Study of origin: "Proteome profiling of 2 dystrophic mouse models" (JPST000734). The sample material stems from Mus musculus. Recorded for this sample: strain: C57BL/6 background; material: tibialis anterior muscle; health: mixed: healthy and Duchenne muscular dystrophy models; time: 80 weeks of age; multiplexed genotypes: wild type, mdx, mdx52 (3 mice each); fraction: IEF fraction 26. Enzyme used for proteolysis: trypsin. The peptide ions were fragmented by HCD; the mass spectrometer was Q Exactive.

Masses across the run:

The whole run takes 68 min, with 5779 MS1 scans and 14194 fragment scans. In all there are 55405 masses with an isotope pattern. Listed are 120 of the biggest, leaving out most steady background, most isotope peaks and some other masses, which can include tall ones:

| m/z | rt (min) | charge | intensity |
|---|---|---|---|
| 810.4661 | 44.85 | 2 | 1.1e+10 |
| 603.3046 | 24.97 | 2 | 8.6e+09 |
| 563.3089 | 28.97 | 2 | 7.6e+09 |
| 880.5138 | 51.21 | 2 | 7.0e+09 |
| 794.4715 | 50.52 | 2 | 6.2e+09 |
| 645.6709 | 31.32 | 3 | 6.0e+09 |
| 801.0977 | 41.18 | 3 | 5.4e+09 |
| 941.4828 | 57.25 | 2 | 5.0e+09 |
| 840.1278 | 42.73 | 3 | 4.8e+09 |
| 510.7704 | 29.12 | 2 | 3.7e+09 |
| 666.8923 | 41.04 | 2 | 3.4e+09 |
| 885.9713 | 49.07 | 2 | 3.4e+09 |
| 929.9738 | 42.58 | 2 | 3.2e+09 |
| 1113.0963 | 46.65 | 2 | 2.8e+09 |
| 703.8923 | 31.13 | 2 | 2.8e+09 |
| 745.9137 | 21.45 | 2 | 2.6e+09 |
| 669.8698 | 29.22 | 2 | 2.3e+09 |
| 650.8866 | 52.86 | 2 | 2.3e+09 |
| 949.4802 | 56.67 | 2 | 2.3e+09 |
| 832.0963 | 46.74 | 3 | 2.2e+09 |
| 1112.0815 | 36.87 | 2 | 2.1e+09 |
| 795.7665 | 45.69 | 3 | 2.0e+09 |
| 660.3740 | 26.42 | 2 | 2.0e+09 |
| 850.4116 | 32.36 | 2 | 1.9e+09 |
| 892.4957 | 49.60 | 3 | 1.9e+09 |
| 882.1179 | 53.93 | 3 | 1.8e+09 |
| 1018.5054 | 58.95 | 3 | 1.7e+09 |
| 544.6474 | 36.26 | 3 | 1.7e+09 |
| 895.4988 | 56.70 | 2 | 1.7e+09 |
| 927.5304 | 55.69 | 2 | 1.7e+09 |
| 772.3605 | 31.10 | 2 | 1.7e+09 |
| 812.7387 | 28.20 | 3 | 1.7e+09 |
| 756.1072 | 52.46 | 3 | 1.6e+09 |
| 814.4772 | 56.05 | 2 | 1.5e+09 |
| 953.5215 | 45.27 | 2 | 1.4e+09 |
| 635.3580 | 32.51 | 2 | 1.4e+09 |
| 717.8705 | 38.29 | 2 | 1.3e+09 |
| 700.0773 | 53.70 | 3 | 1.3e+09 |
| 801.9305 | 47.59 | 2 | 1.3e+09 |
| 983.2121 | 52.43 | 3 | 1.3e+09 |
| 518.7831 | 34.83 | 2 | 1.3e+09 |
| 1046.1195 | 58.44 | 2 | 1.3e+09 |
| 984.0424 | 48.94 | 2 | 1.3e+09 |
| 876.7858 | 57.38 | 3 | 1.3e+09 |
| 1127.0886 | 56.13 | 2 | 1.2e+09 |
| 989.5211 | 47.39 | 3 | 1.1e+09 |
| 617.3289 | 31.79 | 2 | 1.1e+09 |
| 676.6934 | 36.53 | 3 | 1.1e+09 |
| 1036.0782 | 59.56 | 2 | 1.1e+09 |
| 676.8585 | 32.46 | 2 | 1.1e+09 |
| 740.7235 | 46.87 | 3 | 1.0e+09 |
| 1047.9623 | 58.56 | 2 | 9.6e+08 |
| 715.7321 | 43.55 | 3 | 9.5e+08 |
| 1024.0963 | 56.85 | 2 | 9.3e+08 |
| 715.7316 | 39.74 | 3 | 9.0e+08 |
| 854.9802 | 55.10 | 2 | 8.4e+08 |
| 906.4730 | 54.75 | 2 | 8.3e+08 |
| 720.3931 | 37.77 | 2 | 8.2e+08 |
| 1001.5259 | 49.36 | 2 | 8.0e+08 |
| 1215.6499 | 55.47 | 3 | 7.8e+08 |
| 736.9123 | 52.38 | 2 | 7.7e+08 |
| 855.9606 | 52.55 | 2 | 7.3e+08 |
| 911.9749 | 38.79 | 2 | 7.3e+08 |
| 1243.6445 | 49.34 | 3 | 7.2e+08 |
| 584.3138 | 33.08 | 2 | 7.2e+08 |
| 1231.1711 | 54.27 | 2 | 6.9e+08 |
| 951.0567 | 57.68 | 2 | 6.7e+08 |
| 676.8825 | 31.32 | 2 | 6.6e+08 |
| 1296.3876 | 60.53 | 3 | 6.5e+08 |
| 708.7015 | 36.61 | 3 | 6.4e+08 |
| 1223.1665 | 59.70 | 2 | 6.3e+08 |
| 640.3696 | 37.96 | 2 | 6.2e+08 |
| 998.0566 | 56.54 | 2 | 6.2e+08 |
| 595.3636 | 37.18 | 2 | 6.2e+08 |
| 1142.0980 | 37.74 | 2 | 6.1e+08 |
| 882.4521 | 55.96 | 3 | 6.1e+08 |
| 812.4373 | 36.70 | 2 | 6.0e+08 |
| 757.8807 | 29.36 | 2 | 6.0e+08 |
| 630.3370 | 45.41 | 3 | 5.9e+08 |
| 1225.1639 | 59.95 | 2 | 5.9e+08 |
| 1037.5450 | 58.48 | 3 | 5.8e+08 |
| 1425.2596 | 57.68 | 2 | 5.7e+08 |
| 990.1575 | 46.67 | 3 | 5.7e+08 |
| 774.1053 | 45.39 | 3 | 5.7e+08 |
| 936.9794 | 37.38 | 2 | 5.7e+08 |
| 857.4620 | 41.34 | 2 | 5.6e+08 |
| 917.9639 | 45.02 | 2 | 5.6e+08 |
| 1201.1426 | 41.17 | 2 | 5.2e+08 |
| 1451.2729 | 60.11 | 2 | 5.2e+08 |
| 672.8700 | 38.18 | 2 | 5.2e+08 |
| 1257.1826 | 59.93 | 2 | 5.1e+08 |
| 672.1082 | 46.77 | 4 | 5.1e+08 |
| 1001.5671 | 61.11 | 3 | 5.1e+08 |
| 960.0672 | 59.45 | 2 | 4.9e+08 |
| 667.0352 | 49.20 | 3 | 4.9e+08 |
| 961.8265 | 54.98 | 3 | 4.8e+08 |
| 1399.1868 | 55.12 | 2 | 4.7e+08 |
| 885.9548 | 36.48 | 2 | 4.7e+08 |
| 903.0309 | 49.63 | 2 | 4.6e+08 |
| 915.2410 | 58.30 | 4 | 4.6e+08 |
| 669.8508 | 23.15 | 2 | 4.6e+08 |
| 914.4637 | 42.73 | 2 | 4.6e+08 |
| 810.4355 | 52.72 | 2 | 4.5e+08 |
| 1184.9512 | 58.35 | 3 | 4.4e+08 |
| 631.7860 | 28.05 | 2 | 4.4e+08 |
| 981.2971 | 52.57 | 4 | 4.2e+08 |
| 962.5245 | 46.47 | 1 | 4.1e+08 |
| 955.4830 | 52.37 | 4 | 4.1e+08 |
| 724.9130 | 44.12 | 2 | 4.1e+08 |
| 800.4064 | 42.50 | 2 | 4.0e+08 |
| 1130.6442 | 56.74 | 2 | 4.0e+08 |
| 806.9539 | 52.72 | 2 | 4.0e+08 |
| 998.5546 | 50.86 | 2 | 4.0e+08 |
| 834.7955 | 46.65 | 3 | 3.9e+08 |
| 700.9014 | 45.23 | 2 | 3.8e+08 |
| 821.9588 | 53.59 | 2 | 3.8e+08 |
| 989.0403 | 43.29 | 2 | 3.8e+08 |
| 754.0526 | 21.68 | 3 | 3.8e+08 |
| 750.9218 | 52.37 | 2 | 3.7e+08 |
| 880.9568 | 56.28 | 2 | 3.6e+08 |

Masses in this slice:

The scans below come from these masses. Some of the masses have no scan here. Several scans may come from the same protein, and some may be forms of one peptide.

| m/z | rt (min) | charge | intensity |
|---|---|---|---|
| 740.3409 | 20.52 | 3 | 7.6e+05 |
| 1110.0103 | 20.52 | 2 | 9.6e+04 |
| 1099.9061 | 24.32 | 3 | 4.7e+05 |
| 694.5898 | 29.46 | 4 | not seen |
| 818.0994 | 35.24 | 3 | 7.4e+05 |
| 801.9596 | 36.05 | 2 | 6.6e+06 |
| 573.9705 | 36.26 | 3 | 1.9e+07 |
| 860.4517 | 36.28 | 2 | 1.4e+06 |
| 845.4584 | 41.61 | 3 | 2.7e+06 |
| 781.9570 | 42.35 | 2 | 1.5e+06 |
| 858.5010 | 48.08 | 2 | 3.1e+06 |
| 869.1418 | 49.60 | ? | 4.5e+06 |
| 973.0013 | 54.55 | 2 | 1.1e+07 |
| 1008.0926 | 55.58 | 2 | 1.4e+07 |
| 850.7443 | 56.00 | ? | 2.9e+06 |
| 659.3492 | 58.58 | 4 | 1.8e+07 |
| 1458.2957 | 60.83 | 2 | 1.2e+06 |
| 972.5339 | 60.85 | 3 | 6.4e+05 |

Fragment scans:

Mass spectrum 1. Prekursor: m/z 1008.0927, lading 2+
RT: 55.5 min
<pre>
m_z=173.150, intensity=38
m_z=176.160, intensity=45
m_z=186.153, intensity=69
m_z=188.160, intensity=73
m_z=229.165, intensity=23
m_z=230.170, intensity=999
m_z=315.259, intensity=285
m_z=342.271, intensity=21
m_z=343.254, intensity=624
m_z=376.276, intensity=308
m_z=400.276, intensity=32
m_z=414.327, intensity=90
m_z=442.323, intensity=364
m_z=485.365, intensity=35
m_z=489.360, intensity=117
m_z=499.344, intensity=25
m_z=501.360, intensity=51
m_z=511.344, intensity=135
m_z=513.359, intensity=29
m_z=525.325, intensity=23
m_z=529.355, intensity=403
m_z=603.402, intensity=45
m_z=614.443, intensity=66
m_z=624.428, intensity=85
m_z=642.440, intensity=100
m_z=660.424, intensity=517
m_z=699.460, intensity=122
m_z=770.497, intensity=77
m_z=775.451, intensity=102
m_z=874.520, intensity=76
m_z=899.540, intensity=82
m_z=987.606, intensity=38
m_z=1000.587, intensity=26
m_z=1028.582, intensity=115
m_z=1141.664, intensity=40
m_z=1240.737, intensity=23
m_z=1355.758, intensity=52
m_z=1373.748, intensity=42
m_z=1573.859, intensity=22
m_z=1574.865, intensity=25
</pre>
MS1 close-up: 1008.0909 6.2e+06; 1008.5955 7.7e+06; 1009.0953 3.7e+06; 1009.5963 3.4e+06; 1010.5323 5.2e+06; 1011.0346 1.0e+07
Plausible peptides:
- [TMT6plex]-LVSIGAEEIVDGNLK[TMT6plex] [0.99]
Labelled peaks:
230.17	cleaved tag
315.26	a1
343.25	b1
376.28	y1
414.33	a2
442.32	b2
489.36	y2
501.36	a3
511.34	b3-H2O
529.36	b3
603.40	y3
614.44	a4
624.43	b4-H2O
642.44	b4
660.42	y4
699.46	b5
770.50	b6
775.45	y5
874.52	y6
899.54	b7
987.61	y7
1000.59	a8
1028.58	b8
1141.66	b9
1240.74	b10
1355.76	b11
1373.75	y11
1573.86	y13
1574.87	y13 isotope

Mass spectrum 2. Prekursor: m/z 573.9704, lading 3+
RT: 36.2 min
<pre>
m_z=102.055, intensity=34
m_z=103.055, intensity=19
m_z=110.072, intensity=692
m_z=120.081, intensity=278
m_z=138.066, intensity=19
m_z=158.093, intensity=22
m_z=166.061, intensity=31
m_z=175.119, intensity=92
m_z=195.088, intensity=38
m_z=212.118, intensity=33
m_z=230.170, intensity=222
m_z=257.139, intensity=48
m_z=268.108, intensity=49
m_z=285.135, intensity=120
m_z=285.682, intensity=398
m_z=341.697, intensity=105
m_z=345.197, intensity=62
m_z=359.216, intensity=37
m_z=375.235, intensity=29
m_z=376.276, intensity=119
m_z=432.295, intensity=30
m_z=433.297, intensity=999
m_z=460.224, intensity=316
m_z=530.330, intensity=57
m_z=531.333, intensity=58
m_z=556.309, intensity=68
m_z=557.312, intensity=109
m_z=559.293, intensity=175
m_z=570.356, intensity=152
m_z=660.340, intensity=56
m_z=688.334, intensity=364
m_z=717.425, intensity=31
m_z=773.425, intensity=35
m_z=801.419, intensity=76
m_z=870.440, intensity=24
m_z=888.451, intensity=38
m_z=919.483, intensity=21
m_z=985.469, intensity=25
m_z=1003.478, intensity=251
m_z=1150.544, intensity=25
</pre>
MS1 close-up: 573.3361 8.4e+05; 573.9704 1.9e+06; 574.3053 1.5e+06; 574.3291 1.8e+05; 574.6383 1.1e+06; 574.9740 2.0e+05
Plausible peptides:
- [TMT6plex]-DDVELSDFHGK[TMT6plex] [0.99]
Labelled peaks:
102.06	Imm-E
110.07	Imm-H
120.08	Imm-F
195.09	internal HG
230.17	cleaved tag
257.14	internal FH-CO
285.14	internal FH
285.68	y3 2+
345.20	b1
359.22	y4 2+
376.28	y1
433.30	y2
460.22	b2
559.29	b3
570.36	y3
660.34	a4
688.33	b4
717.43	y4
773.43	a5
801.42	b5
870.44	b6-H2O
888.45	b6
919.48	y6
985.47	b7-H2O
1003.48	b7
1150.54	b8

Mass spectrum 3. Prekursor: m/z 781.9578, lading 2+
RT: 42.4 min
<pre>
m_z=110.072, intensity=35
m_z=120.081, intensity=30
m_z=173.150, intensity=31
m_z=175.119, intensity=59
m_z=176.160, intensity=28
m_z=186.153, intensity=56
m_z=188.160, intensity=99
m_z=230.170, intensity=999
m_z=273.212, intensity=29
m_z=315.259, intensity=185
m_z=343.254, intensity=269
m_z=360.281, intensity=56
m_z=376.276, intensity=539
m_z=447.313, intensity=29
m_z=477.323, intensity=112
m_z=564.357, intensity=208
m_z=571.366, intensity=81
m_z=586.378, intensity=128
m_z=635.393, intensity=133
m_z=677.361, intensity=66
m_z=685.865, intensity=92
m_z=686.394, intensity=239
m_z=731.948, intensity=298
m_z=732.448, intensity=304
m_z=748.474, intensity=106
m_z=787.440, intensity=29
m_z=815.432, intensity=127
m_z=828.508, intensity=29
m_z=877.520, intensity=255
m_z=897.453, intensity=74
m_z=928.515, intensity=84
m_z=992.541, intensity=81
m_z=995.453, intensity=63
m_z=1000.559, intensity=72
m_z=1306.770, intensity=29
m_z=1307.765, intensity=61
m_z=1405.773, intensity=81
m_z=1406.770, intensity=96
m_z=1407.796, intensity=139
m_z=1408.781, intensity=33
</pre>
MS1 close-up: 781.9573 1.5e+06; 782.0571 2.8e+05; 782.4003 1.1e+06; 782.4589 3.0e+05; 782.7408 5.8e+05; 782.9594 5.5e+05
Plausible peptides:
- [TMT6plex]-LK[Succinyl]DELASTK[TMT6plex] [0.90]
Labelled peaks:
230.17	cleaved tag
315.26	a1
343.25	b1
376.28	y1
477.32	y2
564.36	y3
571.37	b2
635.39	y4
686.39	b3
748.47	y5
787.44	a4
815.43	b4
877.52	y6
928.52	b5
992.54	y7

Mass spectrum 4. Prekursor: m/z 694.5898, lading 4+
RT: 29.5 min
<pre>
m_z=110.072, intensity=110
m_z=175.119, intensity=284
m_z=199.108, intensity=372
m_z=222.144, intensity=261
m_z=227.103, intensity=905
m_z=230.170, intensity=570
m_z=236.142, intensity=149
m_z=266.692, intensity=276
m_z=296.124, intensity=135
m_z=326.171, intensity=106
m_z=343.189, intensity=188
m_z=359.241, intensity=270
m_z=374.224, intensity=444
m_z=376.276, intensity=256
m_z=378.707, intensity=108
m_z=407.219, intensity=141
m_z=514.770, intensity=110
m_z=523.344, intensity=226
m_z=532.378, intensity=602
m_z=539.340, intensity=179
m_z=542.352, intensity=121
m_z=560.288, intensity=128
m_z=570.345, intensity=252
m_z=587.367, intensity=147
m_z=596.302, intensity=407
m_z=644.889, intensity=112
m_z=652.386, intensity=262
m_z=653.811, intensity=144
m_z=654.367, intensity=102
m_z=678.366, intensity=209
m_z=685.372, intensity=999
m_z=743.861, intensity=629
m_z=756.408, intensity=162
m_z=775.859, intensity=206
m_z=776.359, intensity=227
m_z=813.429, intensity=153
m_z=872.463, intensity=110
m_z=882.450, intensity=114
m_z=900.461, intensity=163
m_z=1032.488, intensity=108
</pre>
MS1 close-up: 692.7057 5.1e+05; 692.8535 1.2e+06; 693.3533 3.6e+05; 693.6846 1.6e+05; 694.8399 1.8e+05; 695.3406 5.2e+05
Plausible peptides:
- [TMT6plex]-GSPVDAGSPEVPM[Oxidation]DYHEDDK[TMT6plex]R [0.99]
Labelled peaks:
110.07	Imm-H
175.12	y1
199.11	internal PE-CO
227.10	internal PE
230.17	cleaved tag
266.69	y2 2+
326.17	internal PEV
374.22	b2
514.77	y6 2+
532.38	y2
542.35	a4
570.35	b4
596.30	y7 2+
653.81	y8 2+
685.37	b5
743.86	y10-CH4SO 2+
756.41	b6
775.86	y10 2+
776.36	y10 2+ isotope
813.43	b7
872.46	a8
882.45	b8-H2O
900.46	b8

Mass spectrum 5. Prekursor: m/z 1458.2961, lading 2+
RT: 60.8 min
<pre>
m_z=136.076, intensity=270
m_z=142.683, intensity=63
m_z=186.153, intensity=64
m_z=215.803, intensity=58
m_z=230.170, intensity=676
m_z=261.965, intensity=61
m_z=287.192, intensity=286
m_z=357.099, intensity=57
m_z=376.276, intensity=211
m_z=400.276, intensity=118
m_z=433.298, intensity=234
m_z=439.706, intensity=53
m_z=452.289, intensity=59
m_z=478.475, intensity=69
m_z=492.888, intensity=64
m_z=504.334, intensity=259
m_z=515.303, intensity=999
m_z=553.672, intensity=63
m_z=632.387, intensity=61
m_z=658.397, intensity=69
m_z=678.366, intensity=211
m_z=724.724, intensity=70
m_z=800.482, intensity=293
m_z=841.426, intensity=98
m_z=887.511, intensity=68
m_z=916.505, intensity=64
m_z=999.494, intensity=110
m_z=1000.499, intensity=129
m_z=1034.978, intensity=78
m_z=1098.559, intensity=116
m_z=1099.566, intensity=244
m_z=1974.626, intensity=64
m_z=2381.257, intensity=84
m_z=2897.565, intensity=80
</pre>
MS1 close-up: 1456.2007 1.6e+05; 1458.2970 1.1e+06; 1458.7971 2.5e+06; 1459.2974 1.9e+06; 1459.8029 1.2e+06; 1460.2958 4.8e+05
Plausible peptides:
- [TMT6plex]-GLDYYTGVIYEAVLLESPAQAGK[TMT6plex] [0.99]
Labelled peaks:
136.08	Imm-Y
230.17	cleaved tag
287.19	b1
376.28	y1
400.28	b2
433.30	y2
504.33	y3
515.30	b3
632.39	y4
678.37	b4
800.48	y6
841.43	b5
887.51	y7
999.49	b7
1000.50	b7 isotope
1098.56	b8

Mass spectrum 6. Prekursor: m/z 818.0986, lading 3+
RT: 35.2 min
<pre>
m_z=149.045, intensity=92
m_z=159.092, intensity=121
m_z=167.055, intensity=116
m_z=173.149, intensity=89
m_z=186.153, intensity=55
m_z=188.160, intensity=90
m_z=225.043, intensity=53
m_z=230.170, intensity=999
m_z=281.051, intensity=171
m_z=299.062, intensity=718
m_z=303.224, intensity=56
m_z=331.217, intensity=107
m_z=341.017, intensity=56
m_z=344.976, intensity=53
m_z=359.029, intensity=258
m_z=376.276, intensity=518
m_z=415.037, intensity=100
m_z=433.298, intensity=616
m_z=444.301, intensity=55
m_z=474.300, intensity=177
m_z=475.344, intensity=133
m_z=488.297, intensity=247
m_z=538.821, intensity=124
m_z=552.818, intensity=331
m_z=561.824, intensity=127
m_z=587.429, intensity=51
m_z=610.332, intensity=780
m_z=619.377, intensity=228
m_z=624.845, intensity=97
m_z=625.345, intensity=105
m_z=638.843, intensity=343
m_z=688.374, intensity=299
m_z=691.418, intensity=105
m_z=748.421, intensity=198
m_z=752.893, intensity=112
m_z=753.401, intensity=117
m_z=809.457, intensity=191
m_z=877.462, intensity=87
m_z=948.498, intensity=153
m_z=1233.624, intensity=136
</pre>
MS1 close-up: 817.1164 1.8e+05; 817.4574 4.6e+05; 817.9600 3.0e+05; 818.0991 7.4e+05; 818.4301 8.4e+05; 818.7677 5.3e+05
Plausible peptides:
- [TMT6plex]-K[TMT6plex]TTGEEN[Deamidated]GVEAEEWGK[TMT6plex] [0.99]
Labelled peaks:
159.09	Imm-W
230.17	cleaved tag
376.28	y1
433.30	y2
488.30	b5 2+
552.82	b6 2+
587.43	b1
610.33	b7 2+
619.38	y3
638.84	b8 2+
688.37	b9 2+
748.42	y4
752.89	b10 2+
753.40	b10 2+ isotope
877.46	y5
948.50	y6
1233.62	y9

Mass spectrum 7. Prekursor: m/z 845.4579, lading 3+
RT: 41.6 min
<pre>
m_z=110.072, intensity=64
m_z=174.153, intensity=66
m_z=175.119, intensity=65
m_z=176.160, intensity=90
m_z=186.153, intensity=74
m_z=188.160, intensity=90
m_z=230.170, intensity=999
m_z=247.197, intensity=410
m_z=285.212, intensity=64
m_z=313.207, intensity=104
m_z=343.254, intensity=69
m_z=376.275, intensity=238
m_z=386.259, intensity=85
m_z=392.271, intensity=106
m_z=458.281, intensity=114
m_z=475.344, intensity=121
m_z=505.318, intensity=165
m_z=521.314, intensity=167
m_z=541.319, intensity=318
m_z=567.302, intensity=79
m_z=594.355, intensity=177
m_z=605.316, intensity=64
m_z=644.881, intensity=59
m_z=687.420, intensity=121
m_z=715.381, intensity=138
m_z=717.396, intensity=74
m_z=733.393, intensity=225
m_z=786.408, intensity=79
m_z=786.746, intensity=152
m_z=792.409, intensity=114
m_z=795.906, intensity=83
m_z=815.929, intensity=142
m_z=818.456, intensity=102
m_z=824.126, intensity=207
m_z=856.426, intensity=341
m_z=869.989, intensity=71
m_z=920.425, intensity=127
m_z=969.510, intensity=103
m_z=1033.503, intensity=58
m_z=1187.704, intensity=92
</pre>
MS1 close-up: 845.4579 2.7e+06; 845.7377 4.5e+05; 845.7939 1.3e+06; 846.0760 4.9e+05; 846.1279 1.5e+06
Plausible peptides:
- [TMT6plex]-M[Oxidation]LDAEDIVNTPK[TMT6plex]P[Oxidation]DEK[TMT6plex] [0.65]
- [TMT6plex]-M[Oxidation]LDAEDIVNTP[Oxidation]K[TMT6plex]PDEK[TMT6plex] [0.10]
Positional isomers that this scan does not fully resolve.
Labelled peaks (first sequence):
230.17	cleaved tag
376.28	y1
505.32	y2
541.32	b3-CH4SO
594.36	y6 2+
605.32	b3
644.88	y7 2+
715.38	y4-H2O
733.39	y4
824.13	p-CH4SO 3+
856.43	b6-CH4SO
920.43	b6
969.51	b7-CH4SO
1033.50	b7
1187.70	y6

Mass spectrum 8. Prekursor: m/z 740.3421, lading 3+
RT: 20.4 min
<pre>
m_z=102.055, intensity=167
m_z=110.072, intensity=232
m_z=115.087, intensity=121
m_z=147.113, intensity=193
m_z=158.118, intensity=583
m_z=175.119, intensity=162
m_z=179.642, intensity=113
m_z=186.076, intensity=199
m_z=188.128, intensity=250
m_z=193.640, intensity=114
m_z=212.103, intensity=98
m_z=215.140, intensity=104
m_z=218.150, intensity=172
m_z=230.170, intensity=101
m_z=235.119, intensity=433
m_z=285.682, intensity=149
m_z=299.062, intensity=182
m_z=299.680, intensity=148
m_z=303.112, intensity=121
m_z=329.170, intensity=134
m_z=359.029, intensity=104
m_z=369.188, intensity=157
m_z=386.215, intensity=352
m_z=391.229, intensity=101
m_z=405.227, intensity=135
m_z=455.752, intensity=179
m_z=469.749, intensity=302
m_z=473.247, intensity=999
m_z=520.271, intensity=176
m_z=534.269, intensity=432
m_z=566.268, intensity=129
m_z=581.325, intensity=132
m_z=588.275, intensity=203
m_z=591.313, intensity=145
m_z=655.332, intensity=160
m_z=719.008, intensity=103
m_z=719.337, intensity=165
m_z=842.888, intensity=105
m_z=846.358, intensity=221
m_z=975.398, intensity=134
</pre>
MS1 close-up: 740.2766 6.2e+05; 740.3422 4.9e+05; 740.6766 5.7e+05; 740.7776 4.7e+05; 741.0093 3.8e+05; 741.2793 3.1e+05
Plausible peptides:
- [TMT6plex]-RM[Oxidation]EPNEELEEEDSPGGR [0.99]
Labelled peaks:
102.06	Imm-E
175.12	y1
193.64	b1 2+
212.10	internal PGG
230.17	cleaved tag
369.19	y4-NH3
386.22	y4
473.25	y5
566.27	b7 2+
588.28	y6
719.01	p-CH4SO 3+
719.34	p-CH4SO 3+ isotope
846.36	y8
975.40	y9

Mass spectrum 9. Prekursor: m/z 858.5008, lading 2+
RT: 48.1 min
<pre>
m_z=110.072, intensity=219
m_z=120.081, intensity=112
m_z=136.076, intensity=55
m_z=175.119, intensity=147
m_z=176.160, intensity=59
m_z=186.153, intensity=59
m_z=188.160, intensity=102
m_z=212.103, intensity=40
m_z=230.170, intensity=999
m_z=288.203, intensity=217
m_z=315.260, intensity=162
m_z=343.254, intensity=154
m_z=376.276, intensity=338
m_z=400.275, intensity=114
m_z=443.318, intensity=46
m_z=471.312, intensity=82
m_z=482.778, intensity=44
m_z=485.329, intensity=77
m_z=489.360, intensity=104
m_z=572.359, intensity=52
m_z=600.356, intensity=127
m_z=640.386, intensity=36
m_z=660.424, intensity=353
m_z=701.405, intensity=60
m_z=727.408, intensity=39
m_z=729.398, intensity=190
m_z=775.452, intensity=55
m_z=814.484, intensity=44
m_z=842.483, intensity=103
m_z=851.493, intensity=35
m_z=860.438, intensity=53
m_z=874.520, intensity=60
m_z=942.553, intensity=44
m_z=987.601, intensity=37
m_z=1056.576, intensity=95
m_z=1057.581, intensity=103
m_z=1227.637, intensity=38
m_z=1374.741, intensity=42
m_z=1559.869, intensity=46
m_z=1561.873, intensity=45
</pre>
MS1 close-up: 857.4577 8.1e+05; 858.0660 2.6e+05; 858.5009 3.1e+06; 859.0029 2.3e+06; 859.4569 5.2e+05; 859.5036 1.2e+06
Relative to scan 1, the neutral mass is about 299.18 Da lighter. Recurring here: scan 1's b1, y1, y2, y4, y5, y6 and y7. Shifted by that mass: scan 1's b5 to 400.28 (b2 here), b6 to 471.31 (b3 here), b7 to 600.36 (b4 here), b8 to 729.40 (b5 here), b9 to 842.48 (b6 here).
Plausible peptides:
- [TMT6plex]-IGAEEIVDGNLK[TMT6plex] [0.99]
Labelled peaks:
230.17	cleaved tag
315.26	a1
343.25	b1
376.28	y1
400.28	b2
443.32	a3
471.31	b3
489.36	y2
572.36	a4
600.36	b4
660.42	y4
701.41	a5
729.40	b5
775.45	y5
814.48	a6
842.48	b6
874.52	y6
987.60	y7
1056.58	b8
1057.58	b8 isotope
1227.64	b10

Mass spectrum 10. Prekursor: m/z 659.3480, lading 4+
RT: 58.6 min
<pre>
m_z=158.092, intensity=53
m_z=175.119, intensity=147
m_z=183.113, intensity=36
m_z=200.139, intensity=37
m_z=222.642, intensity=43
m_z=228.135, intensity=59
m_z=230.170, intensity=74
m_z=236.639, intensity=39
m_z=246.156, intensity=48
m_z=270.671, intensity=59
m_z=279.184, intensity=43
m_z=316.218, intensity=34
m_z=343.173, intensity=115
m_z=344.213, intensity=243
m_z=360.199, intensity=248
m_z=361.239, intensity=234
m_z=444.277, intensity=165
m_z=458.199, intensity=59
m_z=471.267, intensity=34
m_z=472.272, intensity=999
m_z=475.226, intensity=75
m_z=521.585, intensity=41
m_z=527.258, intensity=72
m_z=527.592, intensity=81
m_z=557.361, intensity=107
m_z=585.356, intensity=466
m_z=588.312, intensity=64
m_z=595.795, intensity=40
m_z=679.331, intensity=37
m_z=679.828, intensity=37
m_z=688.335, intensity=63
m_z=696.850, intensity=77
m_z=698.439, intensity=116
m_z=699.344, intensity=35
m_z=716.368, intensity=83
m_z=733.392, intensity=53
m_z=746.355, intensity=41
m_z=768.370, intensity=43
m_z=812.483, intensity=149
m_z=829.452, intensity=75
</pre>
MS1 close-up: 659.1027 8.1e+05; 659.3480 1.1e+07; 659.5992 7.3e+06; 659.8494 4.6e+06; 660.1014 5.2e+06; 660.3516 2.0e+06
Plausible peptides:
- [TMT6plex]-NQILNLTTDNANILLQIDNAR plus a calcium ion in place of two protons (+37.947 Da), site not determined [0.90]
Labelled peaks:
158.09	y1-NH3
175.12	y1
200.14	internal LN-CO
228.14	internal LN
230.17	cleaved tag
246.16	y2
316.22	a1
343.17	y3-NH3
344.21	b1
360.20	y3
444.28	a2
458.20	y4-NH3
472.27	b2
475.23	y4
557.36	a3
585.36	b3
588.31	y5
698.44	b4
699.34	y6-NH3
716.37	y6
812.48	b5
829.45	y7

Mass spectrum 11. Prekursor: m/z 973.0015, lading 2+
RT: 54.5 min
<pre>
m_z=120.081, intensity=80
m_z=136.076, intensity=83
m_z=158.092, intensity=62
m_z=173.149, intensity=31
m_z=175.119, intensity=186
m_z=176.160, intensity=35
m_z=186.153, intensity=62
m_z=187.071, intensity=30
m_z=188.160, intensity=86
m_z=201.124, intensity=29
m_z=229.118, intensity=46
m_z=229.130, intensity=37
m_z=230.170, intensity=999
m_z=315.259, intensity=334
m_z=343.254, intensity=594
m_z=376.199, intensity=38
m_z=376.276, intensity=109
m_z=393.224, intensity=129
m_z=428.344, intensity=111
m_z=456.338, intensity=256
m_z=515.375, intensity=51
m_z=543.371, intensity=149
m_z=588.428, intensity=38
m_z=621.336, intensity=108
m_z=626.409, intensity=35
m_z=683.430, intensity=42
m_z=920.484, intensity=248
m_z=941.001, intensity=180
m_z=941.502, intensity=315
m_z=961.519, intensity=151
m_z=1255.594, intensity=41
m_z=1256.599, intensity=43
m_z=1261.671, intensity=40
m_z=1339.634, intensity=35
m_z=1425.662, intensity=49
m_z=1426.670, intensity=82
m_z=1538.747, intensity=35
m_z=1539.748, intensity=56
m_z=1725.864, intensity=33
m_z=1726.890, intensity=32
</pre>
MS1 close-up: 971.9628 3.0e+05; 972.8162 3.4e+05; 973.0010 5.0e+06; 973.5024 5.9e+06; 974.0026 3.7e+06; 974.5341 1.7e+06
Plausible peptides:
- [TMT6plex]-LISM[Oxidation]GYDLGEVEFAR [0.99]
Labelled peaks:
120.08	Imm-F
136.08	Imm-Y
158.09	y1-NH3
175.12	y1
187.07	internal GE
201.12	internal IS
229.12	internal DL
229.13	y2-NH3
230.17	cleaved tag
315.26	a1
343.25	b1
376.20	y3-NH3
393.22	y3
428.34	a2
456.34	b2
515.38	a3
543.37	b3
621.34	y5
626.41	b4-CH4SO
683.43	b5-CH4SO
920.48	y8
941.00	p-CH4SO 2+
941.50	p-CH4SO 2+ isotope
961.52	b7-CH4SO
1255.59	y11
1256.60	y11 isotope
1425.66	y13-CH4SO
1426.67	y13-CH4SO isotope
1538.75	y14-CH4SO
1539.75	y14-CH4SO isotope

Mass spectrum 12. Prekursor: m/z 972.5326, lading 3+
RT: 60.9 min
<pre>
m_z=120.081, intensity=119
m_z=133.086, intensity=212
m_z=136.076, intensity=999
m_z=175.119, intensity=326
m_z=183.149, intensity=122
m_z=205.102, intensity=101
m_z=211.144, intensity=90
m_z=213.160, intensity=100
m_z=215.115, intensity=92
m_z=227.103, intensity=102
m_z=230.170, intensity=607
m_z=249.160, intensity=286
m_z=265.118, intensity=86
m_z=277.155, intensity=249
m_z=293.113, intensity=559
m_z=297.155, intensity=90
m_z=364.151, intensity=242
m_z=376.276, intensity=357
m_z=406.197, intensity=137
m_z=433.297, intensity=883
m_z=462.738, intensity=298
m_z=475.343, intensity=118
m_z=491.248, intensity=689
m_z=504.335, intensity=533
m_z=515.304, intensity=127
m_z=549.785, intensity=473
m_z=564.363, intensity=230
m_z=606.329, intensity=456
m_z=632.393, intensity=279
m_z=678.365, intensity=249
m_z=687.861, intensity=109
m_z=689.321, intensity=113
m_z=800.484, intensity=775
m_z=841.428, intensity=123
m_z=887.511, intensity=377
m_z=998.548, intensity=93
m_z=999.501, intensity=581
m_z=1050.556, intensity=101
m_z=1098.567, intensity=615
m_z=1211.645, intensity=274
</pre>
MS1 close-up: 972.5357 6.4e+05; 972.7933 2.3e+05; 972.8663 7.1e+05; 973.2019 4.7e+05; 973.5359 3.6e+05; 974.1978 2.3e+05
Same neutral mass as scan 5, in a different charge state and at about the same time. Recurring here: that scan's b7, b8, y1, y2, y3, y4, y6 and y7.
Plausible peptides:
- [TMT6plex]-GLDYYTGVIYEAVLLESPAQAGK[TMT6plex] [0.99]
Labelled peaks:
136.08	Imm-Y
213.16	internal VI
230.17	cleaved tag
249.16	internal IY-CO
265.12	internal YT
277.16	internal IY
293.11	internal YE
297.16	internal PAQ
364.15	internal YEA
376.28	y1
406.20	internal IYE
433.30	y2
504.34	y3
515.30	b3
632.39	y4
678.37	b4
800.48	y6
841.43	b5
887.51	y7
998.55	y8-H2O
999.50	b7
1098.57	b8
1211.65	b9

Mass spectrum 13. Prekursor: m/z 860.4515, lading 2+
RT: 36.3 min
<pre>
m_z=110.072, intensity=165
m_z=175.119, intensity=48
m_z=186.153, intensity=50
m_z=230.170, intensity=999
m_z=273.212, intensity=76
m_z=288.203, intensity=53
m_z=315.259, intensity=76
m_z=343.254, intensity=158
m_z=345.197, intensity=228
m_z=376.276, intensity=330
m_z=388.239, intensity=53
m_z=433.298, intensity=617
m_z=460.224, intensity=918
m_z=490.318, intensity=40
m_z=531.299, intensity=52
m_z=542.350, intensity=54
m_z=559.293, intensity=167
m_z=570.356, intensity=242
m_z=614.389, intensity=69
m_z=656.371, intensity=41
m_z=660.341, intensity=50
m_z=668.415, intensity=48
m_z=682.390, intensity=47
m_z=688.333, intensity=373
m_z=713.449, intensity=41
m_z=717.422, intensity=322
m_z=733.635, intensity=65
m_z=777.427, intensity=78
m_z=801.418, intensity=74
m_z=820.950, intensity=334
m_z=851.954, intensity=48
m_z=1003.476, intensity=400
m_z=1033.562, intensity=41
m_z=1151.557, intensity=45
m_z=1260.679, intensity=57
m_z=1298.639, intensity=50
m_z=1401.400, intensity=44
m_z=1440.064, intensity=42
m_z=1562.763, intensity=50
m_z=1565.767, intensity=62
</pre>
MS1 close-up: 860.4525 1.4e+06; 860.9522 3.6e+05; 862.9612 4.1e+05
The same neutral mass as scan 2, in a different charge state and at about the same time. The peaks in common include that scan's b3, b4, b5, b7, y1, y2, y3 and y4.
Plausible peptides:
- [TMT6plex]-DDVELSDFHGK[TMT6plex] [0.99]
Labelled peaks:
110.07	Imm-H
230.17	cleaved tag
345.20	b1
376.28	y1
433.30	y2
460.22	b2
531.30	a3
559.29	b3
570.36	y3
660.34	a4
688.33	b4
717.42	y4
801.42	b5
1003.48	b7
1260.68	y9

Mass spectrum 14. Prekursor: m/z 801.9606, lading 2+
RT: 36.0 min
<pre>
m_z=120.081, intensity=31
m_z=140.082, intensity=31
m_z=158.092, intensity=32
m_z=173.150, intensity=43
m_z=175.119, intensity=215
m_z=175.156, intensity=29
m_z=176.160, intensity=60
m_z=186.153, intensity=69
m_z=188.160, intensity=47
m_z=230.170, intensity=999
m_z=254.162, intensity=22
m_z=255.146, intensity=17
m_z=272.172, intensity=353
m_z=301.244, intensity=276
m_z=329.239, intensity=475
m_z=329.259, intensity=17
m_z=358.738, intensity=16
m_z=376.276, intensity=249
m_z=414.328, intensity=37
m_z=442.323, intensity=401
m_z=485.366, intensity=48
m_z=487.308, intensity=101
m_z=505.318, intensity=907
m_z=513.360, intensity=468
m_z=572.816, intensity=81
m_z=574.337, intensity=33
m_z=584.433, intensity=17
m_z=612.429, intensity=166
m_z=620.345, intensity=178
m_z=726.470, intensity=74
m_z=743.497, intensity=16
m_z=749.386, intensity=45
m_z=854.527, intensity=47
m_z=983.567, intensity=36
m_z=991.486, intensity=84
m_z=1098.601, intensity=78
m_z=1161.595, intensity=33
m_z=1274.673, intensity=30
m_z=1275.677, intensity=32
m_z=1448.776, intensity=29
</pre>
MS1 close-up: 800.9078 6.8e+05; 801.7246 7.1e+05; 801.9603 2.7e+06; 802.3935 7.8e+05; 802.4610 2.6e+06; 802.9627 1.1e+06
Plausible peptides:
- [TMT6plex]-VLAVNQEN[Deamidated]EK[TMT6plex] [0.99]
Labelled peaks:
230.17	cleaved tag
301.24	a1
329.24	b1
376.28	y1
414.33	a2
442.32	b2
485.37	a3
487.31	y2-H2O
505.32	y2
513.36	b3
584.43	a4
612.43	b4
620.35	y3
726.47	b5
749.39	y4
854.53	b6
983.57	b7
991.49	y6
1098.60	b8
1161.60	y8
1274.67	y9
1275.68	y9 isotope

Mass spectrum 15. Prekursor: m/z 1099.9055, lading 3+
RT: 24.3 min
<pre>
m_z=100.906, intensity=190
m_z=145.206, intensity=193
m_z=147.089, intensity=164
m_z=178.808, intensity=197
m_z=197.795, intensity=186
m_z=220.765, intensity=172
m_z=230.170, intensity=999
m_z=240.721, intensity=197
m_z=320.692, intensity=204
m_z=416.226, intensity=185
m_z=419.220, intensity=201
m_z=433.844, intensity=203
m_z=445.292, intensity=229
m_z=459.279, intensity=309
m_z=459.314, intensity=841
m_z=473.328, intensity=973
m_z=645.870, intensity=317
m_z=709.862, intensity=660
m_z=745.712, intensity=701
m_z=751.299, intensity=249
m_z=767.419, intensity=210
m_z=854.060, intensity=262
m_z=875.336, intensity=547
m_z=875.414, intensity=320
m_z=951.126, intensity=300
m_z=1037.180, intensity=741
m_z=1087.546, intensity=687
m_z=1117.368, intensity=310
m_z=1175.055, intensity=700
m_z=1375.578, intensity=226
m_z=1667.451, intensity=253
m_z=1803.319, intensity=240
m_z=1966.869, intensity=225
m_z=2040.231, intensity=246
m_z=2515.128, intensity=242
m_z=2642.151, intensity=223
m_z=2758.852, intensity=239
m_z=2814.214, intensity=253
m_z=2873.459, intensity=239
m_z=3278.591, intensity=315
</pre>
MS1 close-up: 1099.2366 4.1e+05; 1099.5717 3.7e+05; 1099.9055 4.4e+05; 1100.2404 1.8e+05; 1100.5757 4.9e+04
Plausible peptides:
- [TMT6plex]-QK[TMT6plex]SDAEEDGVTGSQDEEDSK[TMT6plex]PK[TMT6plex] picked at isotope +2 [0.90]
Labelled peaks:
230.17	cleaved tag
459.28	b4 2+
459.31	y4 2+
473.33	y2
645.87	y7 2+
709.86	b9 2+
767.42	y9 2+

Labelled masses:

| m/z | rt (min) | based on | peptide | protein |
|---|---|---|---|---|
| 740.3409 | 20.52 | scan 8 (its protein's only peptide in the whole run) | [TMT6plex]-RM[Oxidation]EPNEELEEEDSPGGR | Bles03 (rests on one peptide) |
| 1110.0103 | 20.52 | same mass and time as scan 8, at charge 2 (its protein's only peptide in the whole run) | [TMT6plex]-RM[Oxidation]EPNEELEEEDSPGGR | Bles03 (rests on one peptide) |
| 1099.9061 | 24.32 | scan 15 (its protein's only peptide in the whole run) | [TMT6plex]-QK[TMT6plex]SDAEEDGVTGSQDEEDSK[TMT6plex]PK[TMT6plex] picked at isotope +2 | Canx (rests on one peptide) |
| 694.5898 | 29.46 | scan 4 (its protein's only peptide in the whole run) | [TMT6plex]-GSPVDAGSPEVPM[Oxidation]DYHEDDK[TMT6plex]R | Ano1 (rests on one peptide) |
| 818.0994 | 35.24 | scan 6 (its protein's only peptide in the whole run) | [TMT6plex]-K[TMT6plex]TTGEEN[Deamidated]GVEAEEWGK[TMT6plex] | Dnm1l (rests on one peptide) |
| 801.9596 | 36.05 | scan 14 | [TMT6plex]-VLAVNQEN[Deamidated]EK[TMT6plex] | Actn3 |
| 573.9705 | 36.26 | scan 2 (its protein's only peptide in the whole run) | [TMT6plex]-DDVELSDFHGK[TMT6plex] | Pdpr (rests on one peptide) |
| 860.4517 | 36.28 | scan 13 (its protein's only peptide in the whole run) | [TMT6plex]-DDVELSDFHGK[TMT6plex] | Pdpr (rests on one peptide) |
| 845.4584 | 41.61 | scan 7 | [TMT6plex]-M[Oxidation]LDAEDIVNTPK[TMT6plex]P[Oxidation]DEK[TMT6plex] (uncertain) | Actn3, if the peptide is right |
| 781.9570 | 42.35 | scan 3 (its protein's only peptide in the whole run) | [TMT6plex]-LK[Succinyl]DELASTK[TMT6plex] | Bcap31 (rests on one peptide) |
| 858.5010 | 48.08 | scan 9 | [TMT6plex]-IGAEEIVDGNLK[TMT6plex] | Actn3 |
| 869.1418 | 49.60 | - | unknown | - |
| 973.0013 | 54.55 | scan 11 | [TMT6plex]-LISM[Oxidation]GYDLGEVEFAR | Actn3 |
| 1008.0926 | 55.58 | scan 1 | [TMT6plex]-LVSIGAEEIVDGNLK[TMT6plex] | Actn3 |
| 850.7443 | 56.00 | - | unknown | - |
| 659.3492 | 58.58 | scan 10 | [TMT6plex]-NQILNLTTDNANILLQIDNAR with a calcium ion in place of two protons (+37.947 Da) (unlocalised) | KRT10 of Homo sapiens (or a close relative), a contaminant |
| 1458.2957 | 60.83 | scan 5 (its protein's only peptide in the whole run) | [TMT6plex]-GLDYYTGVIYEAVLLESPAQAGK[TMT6plex] | Hars2 (rests on one peptide) |
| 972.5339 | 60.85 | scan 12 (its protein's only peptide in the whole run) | [TMT6plex]-GLDYYTGVIYEAVLLESPAQAGK[TMT6plex] | Hars2 (rests on one peptide) |

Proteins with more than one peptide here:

- Scans 1, 9, 11 and 14: 4 peptides of Alpha-actinin-3 (Actn3, O88990). These scans cover residues 120-134, 278-287 and 788-802 of its 900 residues. Scan 7 may belong here too.